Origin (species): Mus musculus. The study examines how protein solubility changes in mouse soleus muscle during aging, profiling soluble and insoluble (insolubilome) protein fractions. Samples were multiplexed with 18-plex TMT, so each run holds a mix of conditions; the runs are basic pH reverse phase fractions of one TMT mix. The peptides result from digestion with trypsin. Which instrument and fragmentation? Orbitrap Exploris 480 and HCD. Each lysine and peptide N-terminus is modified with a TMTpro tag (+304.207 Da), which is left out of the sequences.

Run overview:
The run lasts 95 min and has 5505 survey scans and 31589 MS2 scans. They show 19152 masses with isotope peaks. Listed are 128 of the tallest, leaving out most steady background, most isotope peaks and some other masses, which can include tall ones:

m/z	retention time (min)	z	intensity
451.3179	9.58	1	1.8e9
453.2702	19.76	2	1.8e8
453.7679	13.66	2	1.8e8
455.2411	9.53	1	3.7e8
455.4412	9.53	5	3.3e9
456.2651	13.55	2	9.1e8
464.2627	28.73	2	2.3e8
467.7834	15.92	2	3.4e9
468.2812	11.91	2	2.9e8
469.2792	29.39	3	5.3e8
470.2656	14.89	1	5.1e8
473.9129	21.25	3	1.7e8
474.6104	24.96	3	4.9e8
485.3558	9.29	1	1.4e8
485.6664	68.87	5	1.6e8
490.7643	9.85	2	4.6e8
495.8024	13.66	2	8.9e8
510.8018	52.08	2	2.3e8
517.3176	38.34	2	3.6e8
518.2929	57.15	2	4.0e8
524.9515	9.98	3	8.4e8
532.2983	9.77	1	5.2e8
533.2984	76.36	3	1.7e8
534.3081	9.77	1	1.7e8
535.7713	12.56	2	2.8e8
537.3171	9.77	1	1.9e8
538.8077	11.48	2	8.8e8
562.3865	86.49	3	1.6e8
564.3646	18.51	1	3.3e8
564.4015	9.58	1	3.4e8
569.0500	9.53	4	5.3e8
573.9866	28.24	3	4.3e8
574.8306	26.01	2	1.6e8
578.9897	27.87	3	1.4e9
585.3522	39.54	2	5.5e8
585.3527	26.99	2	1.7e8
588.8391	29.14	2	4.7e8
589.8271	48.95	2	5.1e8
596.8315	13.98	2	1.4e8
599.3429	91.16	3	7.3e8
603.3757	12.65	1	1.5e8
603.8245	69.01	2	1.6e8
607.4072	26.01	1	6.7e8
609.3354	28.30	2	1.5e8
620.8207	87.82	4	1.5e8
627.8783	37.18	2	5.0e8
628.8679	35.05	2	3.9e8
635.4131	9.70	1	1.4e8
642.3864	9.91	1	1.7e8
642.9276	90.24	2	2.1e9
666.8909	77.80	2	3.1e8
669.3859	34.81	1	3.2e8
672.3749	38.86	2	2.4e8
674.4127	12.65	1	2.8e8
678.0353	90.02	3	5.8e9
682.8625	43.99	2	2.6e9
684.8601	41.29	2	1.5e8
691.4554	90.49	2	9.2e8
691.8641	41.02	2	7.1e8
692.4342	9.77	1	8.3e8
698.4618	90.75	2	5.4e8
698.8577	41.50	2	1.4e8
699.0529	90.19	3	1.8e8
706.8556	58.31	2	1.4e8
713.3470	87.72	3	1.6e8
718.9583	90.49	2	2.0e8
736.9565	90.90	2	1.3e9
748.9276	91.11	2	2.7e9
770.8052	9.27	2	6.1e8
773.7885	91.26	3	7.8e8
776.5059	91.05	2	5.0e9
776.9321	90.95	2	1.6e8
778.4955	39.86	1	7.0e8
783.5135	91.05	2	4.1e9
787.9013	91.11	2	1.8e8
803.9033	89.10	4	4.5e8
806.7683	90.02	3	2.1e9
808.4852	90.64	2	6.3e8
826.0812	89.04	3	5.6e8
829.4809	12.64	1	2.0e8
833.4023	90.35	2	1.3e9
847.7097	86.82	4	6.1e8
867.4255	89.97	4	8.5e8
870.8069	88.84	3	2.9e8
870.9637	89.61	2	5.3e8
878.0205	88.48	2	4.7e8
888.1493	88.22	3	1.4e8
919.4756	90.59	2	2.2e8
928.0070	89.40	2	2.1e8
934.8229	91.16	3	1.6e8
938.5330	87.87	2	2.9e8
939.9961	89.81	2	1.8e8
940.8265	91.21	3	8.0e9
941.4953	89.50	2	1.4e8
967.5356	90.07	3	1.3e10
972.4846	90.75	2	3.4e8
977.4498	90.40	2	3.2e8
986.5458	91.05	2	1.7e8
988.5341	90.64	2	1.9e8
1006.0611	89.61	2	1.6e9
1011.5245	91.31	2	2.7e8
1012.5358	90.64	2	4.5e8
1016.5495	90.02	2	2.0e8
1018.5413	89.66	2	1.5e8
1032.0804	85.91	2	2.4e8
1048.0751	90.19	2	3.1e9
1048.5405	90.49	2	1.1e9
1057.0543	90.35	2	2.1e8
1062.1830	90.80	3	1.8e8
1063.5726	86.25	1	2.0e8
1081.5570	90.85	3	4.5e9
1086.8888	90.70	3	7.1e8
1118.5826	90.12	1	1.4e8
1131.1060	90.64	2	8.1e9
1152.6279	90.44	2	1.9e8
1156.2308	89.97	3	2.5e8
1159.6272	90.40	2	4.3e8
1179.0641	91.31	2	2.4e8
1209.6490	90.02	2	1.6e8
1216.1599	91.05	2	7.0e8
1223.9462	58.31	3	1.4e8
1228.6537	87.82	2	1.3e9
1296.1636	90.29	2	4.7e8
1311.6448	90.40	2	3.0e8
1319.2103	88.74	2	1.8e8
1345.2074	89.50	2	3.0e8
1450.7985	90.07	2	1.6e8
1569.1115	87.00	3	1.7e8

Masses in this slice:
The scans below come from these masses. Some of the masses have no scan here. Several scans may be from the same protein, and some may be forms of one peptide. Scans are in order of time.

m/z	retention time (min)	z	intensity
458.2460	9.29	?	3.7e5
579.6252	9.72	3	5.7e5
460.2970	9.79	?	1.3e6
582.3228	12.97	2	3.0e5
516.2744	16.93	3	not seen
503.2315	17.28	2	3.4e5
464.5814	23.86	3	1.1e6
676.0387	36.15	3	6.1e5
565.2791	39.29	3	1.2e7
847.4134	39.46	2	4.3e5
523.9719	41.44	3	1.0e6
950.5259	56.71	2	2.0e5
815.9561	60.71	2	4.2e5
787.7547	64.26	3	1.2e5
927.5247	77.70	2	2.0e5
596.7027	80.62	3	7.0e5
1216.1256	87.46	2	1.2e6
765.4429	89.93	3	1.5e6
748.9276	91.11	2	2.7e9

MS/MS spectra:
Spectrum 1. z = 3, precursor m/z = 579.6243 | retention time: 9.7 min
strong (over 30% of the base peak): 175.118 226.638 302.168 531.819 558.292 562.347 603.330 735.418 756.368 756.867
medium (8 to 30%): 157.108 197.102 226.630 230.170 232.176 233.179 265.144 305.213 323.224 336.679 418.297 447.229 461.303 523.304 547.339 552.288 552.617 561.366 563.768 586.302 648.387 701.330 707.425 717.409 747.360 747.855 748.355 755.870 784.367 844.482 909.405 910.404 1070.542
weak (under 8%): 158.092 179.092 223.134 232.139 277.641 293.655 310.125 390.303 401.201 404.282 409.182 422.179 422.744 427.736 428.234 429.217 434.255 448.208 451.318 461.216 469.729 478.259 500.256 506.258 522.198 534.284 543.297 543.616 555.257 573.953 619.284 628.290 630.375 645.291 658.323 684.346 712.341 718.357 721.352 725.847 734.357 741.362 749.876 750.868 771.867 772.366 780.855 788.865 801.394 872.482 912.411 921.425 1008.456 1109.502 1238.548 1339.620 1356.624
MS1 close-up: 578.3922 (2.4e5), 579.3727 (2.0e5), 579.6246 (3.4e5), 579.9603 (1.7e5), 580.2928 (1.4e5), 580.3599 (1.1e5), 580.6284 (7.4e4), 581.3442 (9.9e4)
Peak identities:
y1 +R	175.118
y3 2+ +NR	223.134
y5 +GT	603.330
y5 2+	302.168
y6 +D	718.357
b1 +I	418.297
b2 +E	547.339
b3 +T	648.387
b4 +S	735.418
b5 +H	872.482
y1-H2O	157.108
y1-NH3	158.092
y3-NH3	428.234
y4-NH3 2+	265.144
y5-NH3	586.302
y5-NH3 2+	293.655
y6-NH3	701.330
y7-CH4SO	801.394
b3-H2O	630.375
b4-H2O	717.409
b5-H2O 2+	427.736
b7-CH4SO	1070.542
a1	390.303
a4	707.425
a5	844.482
precursor-CH4SO 3+	558.292
precursor-NH3 3+	573.953
internal GTNR	429.217
cleaved tag	305.213
Putative peptide: IETSHM[+15.9949]DGTNRR, 99%
Source protein: Nidogen-1 (Nid1, P10493)

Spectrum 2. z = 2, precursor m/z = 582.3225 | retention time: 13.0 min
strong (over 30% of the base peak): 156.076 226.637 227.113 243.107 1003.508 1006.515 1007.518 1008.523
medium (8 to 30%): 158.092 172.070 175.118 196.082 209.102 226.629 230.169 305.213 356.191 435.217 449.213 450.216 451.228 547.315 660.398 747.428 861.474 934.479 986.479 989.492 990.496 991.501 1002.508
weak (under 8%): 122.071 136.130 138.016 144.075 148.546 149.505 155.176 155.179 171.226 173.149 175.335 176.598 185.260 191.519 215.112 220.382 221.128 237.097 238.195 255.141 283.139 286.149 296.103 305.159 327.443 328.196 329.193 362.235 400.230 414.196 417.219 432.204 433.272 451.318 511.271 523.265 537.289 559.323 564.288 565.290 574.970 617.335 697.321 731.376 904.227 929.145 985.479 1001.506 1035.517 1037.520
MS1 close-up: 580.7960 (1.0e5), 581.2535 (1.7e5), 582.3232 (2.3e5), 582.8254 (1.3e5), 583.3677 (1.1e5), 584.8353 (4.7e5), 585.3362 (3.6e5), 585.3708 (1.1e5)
Peak identities:
y1 +R	175.118
y4 +GGQ	417.219
y6 +LS	617.335
y7 +N	731.376
b1 +G	362.235
b2 +A	433.272
b3 +N	547.315
b4 +L	660.398
b5 +S	747.428
b7 +GG	861.474
y1-NH3	158.092
y2-NH3	286.149
cleaved tag	305.213
Putative peptide: GANLSGGQR, 90%
Source protein: ATP-binding cassette sub-family C member 5 (Abcc5, Q9R1X5)

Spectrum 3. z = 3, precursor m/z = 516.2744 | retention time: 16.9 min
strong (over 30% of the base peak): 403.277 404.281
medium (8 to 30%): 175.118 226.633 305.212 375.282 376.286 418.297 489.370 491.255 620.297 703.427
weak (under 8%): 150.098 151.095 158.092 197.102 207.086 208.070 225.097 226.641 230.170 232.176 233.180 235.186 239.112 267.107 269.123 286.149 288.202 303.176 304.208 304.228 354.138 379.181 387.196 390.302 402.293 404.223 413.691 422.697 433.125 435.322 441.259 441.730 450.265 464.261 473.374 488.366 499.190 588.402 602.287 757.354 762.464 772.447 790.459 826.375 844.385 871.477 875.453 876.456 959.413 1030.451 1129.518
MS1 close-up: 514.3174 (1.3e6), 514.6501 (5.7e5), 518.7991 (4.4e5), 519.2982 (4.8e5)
Peak identities:
y1 +R	175.118
y2 +Q	303.176
y3 +T	404.223
y4 +S	491.255
y5 +E	620.297
y6 +H	757.354
y6 2+	379.181
y7 +S	844.385
y7 2+	422.697
y8 +D	959.413
y9 +A	1030.451
y10 +V	1129.518
b1 +L	418.297
b3 +VA	588.402
b4 +D	703.427
b5 +S	790.459
b6 2+ +H	464.261
y1-NH3	158.092
y2-NH3	286.149
y3-NH3	387.196
y5-H2O	602.287
y7-H2O	826.375
y7-H2O 2+	413.691
b5-H2O	772.447
a1	390.302
a2	489.370
a5	762.464
internal SHE	354.138
cleaved tag	305.212
Putative peptide: LVADSHESTQR, 99%
Source protein: Proteasome activator complex subunit 4 (Psme4, Q5SSW2)

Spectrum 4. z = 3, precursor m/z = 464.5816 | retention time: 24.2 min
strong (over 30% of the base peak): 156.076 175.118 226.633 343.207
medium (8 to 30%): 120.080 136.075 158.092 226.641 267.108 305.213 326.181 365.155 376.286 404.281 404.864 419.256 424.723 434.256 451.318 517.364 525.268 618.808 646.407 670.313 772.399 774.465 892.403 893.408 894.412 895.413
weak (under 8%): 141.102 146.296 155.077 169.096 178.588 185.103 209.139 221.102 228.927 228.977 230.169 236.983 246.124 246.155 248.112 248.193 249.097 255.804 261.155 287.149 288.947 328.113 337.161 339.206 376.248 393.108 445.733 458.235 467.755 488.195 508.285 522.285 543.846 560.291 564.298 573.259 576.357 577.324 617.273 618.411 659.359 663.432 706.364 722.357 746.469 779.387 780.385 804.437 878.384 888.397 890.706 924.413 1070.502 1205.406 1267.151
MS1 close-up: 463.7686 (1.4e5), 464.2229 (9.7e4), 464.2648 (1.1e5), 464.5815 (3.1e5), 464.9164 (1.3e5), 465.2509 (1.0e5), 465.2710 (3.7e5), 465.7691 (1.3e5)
Peak identities:
y1 +R	175.118
y2 +A	246.155
y3 +P	343.207
y4 +D	458.235
y5 +D	573.259
y6 +P	670.313
b1 +N	419.256
b5 2+	467.755
b6 2+ +D	525.268
y1-NH3	158.092
y3-NH3	326.181
internal PDD	328.113
imm(F)	120.080
cleaved tag	305.213
Putative peptide: NFRPDDPAR, 98%
Source protein: Dynamin-1 (Dnm1, P39053)

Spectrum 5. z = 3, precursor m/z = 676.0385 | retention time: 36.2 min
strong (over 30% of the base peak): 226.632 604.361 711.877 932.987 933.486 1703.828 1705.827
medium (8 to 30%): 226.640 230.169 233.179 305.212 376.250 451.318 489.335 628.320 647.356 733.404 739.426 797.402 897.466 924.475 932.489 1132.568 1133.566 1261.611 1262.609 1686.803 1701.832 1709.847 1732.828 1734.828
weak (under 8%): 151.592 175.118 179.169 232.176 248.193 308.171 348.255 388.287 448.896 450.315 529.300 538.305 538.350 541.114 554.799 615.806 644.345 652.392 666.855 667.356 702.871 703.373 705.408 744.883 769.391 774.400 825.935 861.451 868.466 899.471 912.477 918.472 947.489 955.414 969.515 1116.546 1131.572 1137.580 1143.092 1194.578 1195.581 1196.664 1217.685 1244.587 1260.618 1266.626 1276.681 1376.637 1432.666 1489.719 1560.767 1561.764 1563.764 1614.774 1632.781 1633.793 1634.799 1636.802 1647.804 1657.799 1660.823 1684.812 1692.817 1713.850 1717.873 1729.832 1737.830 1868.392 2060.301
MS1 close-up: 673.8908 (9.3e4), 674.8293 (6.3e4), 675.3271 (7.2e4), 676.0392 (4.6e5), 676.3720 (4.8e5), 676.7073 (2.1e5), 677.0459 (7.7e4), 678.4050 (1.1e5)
Peak identities:
y1 +K	451.318
y2 +S	538.350
y3 +N	652.392
y4 +S	739.426
y5 +E	868.466
y6 +T	969.515
y9 2+ +PAR	647.356
y10 2+ +E	711.877
y11 2+ +D	769.391
y12 2+ +L	825.935
b1 +A	376.250
b2 +L	489.335
b3 +D	604.361
b4 +E	733.404
b7 2+ +PAR	529.300
b9 2+ +TE	644.345
b11 2+ +SN	744.883
y7-NH3 2+	554.799
y9-NH3	1276.681
y10-H2O 2+	702.871
a1	348.255
a4	705.408
cleaved tag	305.212
y10-H2O 2+ iso1	703.373
Putative peptide: ALDEPARTESNSK, 99%
Source protein: Muscular LMNA-interacting protein (Mlip, Q5FW52)

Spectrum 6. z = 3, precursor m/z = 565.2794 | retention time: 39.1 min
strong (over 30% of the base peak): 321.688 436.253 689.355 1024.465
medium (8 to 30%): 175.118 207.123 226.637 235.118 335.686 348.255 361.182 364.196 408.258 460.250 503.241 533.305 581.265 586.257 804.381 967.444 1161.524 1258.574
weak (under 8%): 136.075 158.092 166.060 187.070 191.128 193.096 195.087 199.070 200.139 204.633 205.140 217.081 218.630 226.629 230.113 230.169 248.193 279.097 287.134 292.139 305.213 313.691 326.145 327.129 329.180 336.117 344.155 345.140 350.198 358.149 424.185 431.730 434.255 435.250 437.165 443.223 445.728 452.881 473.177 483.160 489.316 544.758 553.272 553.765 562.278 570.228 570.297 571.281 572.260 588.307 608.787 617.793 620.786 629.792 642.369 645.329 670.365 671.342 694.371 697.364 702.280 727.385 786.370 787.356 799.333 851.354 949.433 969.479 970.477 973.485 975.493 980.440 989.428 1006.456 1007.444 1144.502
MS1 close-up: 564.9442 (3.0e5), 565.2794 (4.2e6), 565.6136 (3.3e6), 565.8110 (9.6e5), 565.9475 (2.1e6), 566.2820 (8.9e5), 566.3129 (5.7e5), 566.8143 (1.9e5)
Peak identities:
y1 +R	175.118
y3 +GE	361.182
y4 +V	460.250
y5 +Q	588.307
y6 +T	689.355
y7 +D	804.381
y8 +Y	967.444
y9 +G	1024.465
y10 +H	1161.524
y10 2+	581.265
y11 +P	1258.574
y11 2+	629.792
b1 +M	436.253
b2 +P	533.305
b3 +H	670.365
b3 2+	335.686
b4 +G	727.385
b4 2+	364.196
b5 2+ +Y	445.728
b6 2+ +D	503.241
b7 2+ +T	553.765
b8 2+ +Q	617.793
y1-NH3	158.092
y2-NH3	287.134
y3-NH3	344.155
y4-NH3	443.223
y5-H2O	570.297
y5-NH3	571.281
y6-H2O	671.342
y7-H2O	786.370
y7-NH3	787.356
y8-H2O	949.433
y9-H2O	1006.456
y9-NH3	1007.444
y10-NH3	1144.502
y10-H2O 2+	572.260
y11-H2O 2+	620.786
b7-H2O 2+	544.758
b8-H2O 2+	608.787
a1	408.258
a3	642.369
internal GE	187.070
internal HG	195.087
internal DT-H2O	199.070
internal PH-CO	207.123
internal DT	217.081
internal TQ	230.113
internal PH	235.118
internal YD	279.097
internal PHG	292.139
internal DTQ-H2O	327.129
internal TQV	329.180
internal GYD	336.117
internal DTQ	345.140
internal HGY	358.149
internal GYDT	437.165
internal HGYD	473.177
internal PHGYD	570.228
imm(Y)	136.075
cleaved tag	305.213
Putative peptide: MPHGYDTQVGER, 99%
Source protein: Iron-sulfur clusters transporter ABCB7, mitochondrial (Abcb7, Q61102)

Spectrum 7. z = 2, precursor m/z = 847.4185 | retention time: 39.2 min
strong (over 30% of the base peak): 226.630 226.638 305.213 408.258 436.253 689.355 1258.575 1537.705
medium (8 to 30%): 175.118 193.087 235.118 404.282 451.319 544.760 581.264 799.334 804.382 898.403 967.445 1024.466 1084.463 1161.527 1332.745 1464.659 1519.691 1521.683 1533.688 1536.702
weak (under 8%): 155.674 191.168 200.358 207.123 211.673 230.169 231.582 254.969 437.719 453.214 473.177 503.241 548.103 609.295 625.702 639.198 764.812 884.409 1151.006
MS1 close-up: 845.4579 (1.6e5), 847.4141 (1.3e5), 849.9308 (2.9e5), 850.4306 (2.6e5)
Same neutral mass as scan 6, at another charge and at about the same time. Shared peaks include that scan's y1, y6, y7, y8, y9, y10, y10 2+ and y11.
Peak identities:
y1 +R	175.118
y6	689.355
y7 +D	804.382
y8 +Y	967.445
y9 +G	1024.466
y10 +H	1161.527
y10 2+	581.264
y11 +P	1258.575
b1 +M	436.253
b6 2+	503.241
b7-H2O 2+	544.760
a1	408.258
internal PH-CO	207.123
internal PH	235.118
internal HGYD	473.177
cleaved tag	305.213
Putative peptide: MPHGYDTQVGER, 99%
Source protein: Iron-sulfur clusters transporter ABCB7, mitochondrial (Abcb7, Q61102)

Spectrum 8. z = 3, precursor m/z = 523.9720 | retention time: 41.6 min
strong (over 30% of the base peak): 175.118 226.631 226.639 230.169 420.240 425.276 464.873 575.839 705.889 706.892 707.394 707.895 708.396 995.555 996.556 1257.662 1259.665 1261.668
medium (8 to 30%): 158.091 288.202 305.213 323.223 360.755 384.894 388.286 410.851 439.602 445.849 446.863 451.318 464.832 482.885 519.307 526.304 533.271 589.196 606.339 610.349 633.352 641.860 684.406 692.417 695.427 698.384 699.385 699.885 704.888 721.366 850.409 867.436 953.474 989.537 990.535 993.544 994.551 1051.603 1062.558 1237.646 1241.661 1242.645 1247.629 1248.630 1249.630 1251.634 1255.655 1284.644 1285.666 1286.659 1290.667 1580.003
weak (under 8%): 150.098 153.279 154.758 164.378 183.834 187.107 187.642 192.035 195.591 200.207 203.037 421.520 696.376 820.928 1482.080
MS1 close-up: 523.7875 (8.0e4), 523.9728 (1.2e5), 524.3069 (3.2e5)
Peak identities:
y1 +R	175.118
y2 +L	288.202
y3 2+ +K	360.755
y4 2+ +E	425.276
y6 +SD	1051.603
y6 2+	526.304
y7 2+ +V	575.839
b1 +D	420.240
b2 +V	519.307
b3 +S	606.339
b4 +D	721.366
b5 +E	850.409
b6 2+ +K	641.860
y1-NH3	158.091
cleaved tag	305.213
Putative peptide: DVSDEKLR, 99%
Source protein: Citrate synthase, mitochondrial (Cs, Q9CZU6)

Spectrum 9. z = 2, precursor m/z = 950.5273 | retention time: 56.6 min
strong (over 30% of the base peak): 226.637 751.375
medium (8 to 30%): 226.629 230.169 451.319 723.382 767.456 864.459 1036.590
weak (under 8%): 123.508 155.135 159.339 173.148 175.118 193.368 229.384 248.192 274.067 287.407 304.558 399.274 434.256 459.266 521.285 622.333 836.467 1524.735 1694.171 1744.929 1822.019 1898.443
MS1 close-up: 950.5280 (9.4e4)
Peak identities:
y1 +K	451.319
y4 +TSQ	767.456
y7 +PTA	1036.590
b1 +E	434.256
b2 +S	521.285
b3 +T	622.333
b4 +E	751.375
b5 +I	864.459
a4	723.382
a5	836.467
Putative peptide: ESTEIPTATSQK, 99%
Source protein: Ral GTPase activating protein, alpha subunit 1 (Ralgapa1, A0A2I3BRX9)

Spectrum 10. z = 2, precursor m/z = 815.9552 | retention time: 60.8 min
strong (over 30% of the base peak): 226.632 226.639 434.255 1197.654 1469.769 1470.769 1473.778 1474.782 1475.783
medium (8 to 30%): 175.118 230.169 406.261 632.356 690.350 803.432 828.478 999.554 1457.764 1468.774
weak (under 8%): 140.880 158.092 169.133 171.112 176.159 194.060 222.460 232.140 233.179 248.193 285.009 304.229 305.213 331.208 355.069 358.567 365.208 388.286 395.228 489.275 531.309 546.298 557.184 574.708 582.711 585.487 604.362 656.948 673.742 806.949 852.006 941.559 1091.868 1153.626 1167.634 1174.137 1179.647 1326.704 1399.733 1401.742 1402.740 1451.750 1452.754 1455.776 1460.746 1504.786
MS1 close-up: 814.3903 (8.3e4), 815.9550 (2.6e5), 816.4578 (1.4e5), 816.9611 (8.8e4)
Peak identities:
y1 +R	175.118
y2 +G	232.140
y3 +V	331.208
y5 +AS	489.275
y6 +G	546.298
y8 +GS	690.350
y9 +L	803.432
y11 +PV	999.554
y13 +PT	1197.654
b1 +E	434.255
b2 +P	531.309
b3 +T	632.356
b5 +PV	828.478
b6 +L	941.559
y1-NH3	158.092
y13-H2O	1179.647
a1	406.261
a3	604.362
precursor-H2O 2+	806.949
internal PTPV	395.228
cleaved tag	305.213
Putative peptide: EPTPVLGSGASVGR, 99%
Source protein: Lamina-associated polypeptide 2, isoforms alpha/zeta (Tmpo, Q61033)

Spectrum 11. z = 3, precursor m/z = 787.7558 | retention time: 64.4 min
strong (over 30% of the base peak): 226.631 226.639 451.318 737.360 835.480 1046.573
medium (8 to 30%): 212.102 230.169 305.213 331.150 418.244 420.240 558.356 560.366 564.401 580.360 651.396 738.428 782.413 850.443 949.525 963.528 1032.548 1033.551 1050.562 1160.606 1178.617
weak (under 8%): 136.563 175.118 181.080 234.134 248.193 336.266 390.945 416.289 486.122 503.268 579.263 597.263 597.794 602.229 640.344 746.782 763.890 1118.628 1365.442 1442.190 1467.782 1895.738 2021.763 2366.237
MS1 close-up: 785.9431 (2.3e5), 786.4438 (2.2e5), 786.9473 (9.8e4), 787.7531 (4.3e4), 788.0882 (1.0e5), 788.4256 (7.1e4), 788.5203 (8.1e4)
Peak identities:
y1 +K	451.318
y2 +E	580.360
y3 +A	651.396
y4 +S	738.428
y5 +P	835.480
y5 2+	418.244
y6 +N	949.525
y7 +P	1046.573
b1 +D	420.240
b4 +TTD	737.360
b5 +I	850.443
b6 +I	963.528
b7 +S	1050.562
b8 +Q	1178.617
b11 2+ +HPN	763.890
b7-H2O	1032.548
b8-H2O	1160.606
internal PN	212.102
cleaved tag	305.213
b7-H2O iso1	1033.551
Putative peptide: DTTDIISQHPNPSAEK, 99%
Source protein: TBC1 domain family member 2B (Tbc1d2b, Q3U0J8)

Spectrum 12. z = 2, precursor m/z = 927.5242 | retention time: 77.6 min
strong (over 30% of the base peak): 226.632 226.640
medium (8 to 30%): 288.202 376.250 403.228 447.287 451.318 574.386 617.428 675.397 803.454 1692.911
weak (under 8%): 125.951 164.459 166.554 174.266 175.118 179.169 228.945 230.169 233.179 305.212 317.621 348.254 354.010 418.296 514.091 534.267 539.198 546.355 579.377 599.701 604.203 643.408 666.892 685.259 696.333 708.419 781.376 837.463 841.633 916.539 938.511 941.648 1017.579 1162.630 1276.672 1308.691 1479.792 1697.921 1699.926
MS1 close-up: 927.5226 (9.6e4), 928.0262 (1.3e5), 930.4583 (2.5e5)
Peak identities:
y1 +K	451.318
y2 +Q	579.377
y3 +E	708.419
y4 +E	837.463
y5 +T	938.511
y8 +EQL	1308.691
b1 +A	376.250
b2 +A	447.287
b3 +V	546.355
b4 +E	675.397
b5 +Q	803.454
b6 +L	916.539
b7 +T	1017.579
y7-NH3	1162.630
a1	348.254
cleaved tag	305.212
Putative peptide: AAVEQLTEEQK, 99%
Source protein: Troponin C, slow skeletal and cardiac muscles (Tnnc1, P19123)

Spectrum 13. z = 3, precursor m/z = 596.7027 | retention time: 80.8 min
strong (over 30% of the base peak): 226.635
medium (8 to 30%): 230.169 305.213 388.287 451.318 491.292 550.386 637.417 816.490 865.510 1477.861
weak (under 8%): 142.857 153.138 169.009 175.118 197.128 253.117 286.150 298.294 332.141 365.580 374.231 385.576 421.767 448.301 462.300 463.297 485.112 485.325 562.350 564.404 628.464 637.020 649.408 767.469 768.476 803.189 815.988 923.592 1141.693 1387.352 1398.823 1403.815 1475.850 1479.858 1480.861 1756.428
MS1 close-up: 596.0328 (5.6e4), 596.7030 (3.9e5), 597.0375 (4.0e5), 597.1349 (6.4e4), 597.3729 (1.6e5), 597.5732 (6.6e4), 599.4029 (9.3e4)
Peak identities:
y1 +K	451.318
y2 +V	550.386
y3 +S	637.417
y5 +PM	865.510
y6 2+ +K	649.408
b1 +W	491.292
b2 +K	923.592
b2 2+	462.300
a1	463.297
cleaved tag	305.213
Putative peptide: WKPMSVK, 99%
Source protein: Intermembrane lipid transfer protein VPS13A (Vps13a, Q5H8C4)

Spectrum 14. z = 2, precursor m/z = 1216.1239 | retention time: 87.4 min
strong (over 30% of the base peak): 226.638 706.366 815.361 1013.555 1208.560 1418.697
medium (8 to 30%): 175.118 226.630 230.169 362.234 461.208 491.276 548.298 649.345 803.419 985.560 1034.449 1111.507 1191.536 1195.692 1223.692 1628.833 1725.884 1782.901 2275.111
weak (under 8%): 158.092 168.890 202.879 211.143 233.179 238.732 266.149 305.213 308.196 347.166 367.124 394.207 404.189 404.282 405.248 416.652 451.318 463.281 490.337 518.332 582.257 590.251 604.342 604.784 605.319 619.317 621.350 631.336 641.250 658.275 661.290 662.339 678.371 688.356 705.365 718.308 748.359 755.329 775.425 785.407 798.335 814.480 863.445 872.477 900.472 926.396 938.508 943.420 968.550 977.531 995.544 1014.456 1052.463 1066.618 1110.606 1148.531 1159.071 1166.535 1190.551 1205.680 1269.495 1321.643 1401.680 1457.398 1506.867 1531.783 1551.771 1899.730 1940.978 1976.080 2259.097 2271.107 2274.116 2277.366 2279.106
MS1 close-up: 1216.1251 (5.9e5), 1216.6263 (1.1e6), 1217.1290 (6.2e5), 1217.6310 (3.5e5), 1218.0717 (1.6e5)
Peak identities:
y1 +R	175.118
y3 +GD	347.166
y4 +G	404.189
y5 +G	461.208
y6 +E	590.251
y7 +A	661.290
y8 +G	718.308
y9 +P	815.361
y10 +Q	943.420
y11 +A	1014.456
y12 +P	1111.507
y13 +P	1208.560
y13 2+	604.784
y14 +L	1321.643
y15 +P	1418.697
y16 +L	1531.783
y17 +P	1628.833
y18 +P	1725.884
y18 2+	863.445
y19 +G	1782.901
y21 +GT	1940.978
b1 +G	362.234
b2 +E	491.276
b3 +G	548.298
b4 +T	649.345
b5 +G	706.366
b6 +P	803.419
b7 +P	900.472
b8 +L	1013.555
b9 +P	1110.606
b10 +L	1223.692
y1-NH3	158.092
y9-NH3	798.335
y10-NH3	926.396
y13-H2O	1190.551
y13-NH3	1191.536
y15-NH3	1401.680
b4-H2O	631.336
b5-H2O	688.356
b6-H2O	785.407
b8-H2O	995.544
b10-H2O	1205.680
a2	463.281
a4	621.350
a5	678.371
a6	775.425
a7	872.477
a8	985.560
a10	1195.692
internal PL	211.143
internal PPA	266.149
internal PPL	308.196
internal PPAQ	394.207
internal PPLP	405.248
internal PPLPL	518.332
internal PLPPAQ	604.342
cleaved tag	305.213
Putative peptide: GEGTGPPLPLPPAQPGAEGGGDR, 99%
Source protein: ATPase family AAA domain-containing protein 3A (Atad3a, Q925I1)

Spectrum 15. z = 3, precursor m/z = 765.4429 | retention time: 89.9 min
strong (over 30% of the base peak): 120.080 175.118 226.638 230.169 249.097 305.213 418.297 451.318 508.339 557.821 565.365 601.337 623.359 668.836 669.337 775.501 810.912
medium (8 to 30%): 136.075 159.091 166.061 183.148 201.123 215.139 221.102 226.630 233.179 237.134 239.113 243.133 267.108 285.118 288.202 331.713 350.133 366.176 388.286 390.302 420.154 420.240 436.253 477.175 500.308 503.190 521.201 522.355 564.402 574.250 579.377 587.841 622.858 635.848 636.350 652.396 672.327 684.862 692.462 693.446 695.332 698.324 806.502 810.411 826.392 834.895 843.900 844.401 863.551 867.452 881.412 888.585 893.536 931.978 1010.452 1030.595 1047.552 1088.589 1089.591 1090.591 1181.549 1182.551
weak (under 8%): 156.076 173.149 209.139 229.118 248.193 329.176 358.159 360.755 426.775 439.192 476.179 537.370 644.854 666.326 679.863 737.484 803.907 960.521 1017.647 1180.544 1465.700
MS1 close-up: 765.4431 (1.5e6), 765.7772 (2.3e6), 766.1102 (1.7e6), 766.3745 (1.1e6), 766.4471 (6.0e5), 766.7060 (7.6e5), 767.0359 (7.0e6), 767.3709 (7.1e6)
Peak identities:
y1 +K	451.318
y2 +G	508.339
y3 +A	579.377
y4 +L	692.462
y5 +N	806.502
y6 +S	893.536
y7 +H	1030.595
b1 +L	418.297
b2 +F	565.365
b4 +PL	775.501
b5 +I	888.585
a1	390.302
a2	537.370
imm(F)	120.080
cleaved tag	305.213
Putative peptide: LFPLIQTM[+15.9949]HSNLAGK, 99%
Source protein: Polyadenylate-binding protein (Pabpc4, Q6PHQ9)

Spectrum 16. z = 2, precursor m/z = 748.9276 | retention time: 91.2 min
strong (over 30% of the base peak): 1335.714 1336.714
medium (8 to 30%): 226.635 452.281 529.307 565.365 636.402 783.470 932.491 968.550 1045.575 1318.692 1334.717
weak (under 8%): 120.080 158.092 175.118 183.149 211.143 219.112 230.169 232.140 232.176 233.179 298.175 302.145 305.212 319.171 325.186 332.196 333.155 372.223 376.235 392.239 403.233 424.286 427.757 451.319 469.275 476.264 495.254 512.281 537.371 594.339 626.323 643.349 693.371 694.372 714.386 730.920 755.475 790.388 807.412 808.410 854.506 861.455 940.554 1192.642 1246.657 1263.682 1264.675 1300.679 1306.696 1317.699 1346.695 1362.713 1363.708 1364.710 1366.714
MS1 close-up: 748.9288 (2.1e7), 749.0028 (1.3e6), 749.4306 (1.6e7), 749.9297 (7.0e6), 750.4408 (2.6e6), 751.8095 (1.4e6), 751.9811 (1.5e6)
Peak identities:
y1 +R	175.118
y2 +G	232.140
y3 +S	319.171
y5 +PL	529.307
y6 +N	643.349
y7 +A	714.386
y8 +F	861.455
y9 +A	932.491
y10 +L	1045.575
b1 +F	452.281
b2 +L	565.365
b3 +A	636.402
b4 +F	783.470
b5 +A	854.506
b6 +N	968.550
y1-NH3	158.092
y3-NH3	302.145
y5-NH3	512.281
y6-NH3	626.323
a1	424.286
a2	537.371
a4	755.475
a6	940.554
internal PLS	298.175
internal NPL	325.186
internal LAF	332.196
internal FAN	333.155
internal LAFA	403.233
imm(F)	120.080
cleaved tag	305.212
Putative peptide: FLAFANPLSGR, 99%
Source protein: Myozenin-2 (Myoz2, Q9JJW5)

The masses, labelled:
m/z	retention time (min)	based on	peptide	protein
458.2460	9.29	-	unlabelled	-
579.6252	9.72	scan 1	IETSHM[+15.9949]DGTNRR	Nid1
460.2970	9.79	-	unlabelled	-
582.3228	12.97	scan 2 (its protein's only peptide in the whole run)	GANLSGGQR	Abcc5 (rests on one peptide)
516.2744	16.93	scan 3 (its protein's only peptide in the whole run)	LVADSHESTQR	Psme4 (rests on one peptide)
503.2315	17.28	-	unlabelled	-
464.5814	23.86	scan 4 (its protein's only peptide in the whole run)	NFRPDDPAR	Dnm1 (rests on one peptide)
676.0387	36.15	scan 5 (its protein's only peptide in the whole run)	ALDEPARTESNSK	Mlip (rests on one peptide)
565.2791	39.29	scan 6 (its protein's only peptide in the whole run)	MPHGYDTQVGER	Abcb7 (rests on one peptide)
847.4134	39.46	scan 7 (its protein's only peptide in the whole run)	MPHGYDTQVGER	Abcb7 (rests on one peptide)
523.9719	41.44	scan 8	DVSDEKLR	Cs
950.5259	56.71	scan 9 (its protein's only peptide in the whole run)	ESTEIPTATSQK	Ralgapa1 (rests on one peptide)
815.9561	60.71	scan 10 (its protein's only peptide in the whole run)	EPTPVLGSGASVGR	Tmpo (rests on one peptide)
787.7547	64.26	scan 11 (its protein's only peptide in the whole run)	DTTDIISQHPNPSAEK	Tbc1d2b (rests on one peptide)
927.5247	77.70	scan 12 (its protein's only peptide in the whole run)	AAVEQLTEEQK	Tnnc1 (rests on one peptide)
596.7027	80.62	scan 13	WKPMSVK	Vps13a
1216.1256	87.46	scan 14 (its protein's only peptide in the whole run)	GEGTGPPLPLPPAQPGAEGGGDR	Atad3a (rests on one peptide)
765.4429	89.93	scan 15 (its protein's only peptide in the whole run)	LFPLIQTM[+15.9949]HSNLAGK	Pabpc4 (rests on one peptide)
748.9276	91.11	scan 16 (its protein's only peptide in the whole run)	FLAFANPLSGR	Myoz2 (rests on one peptide)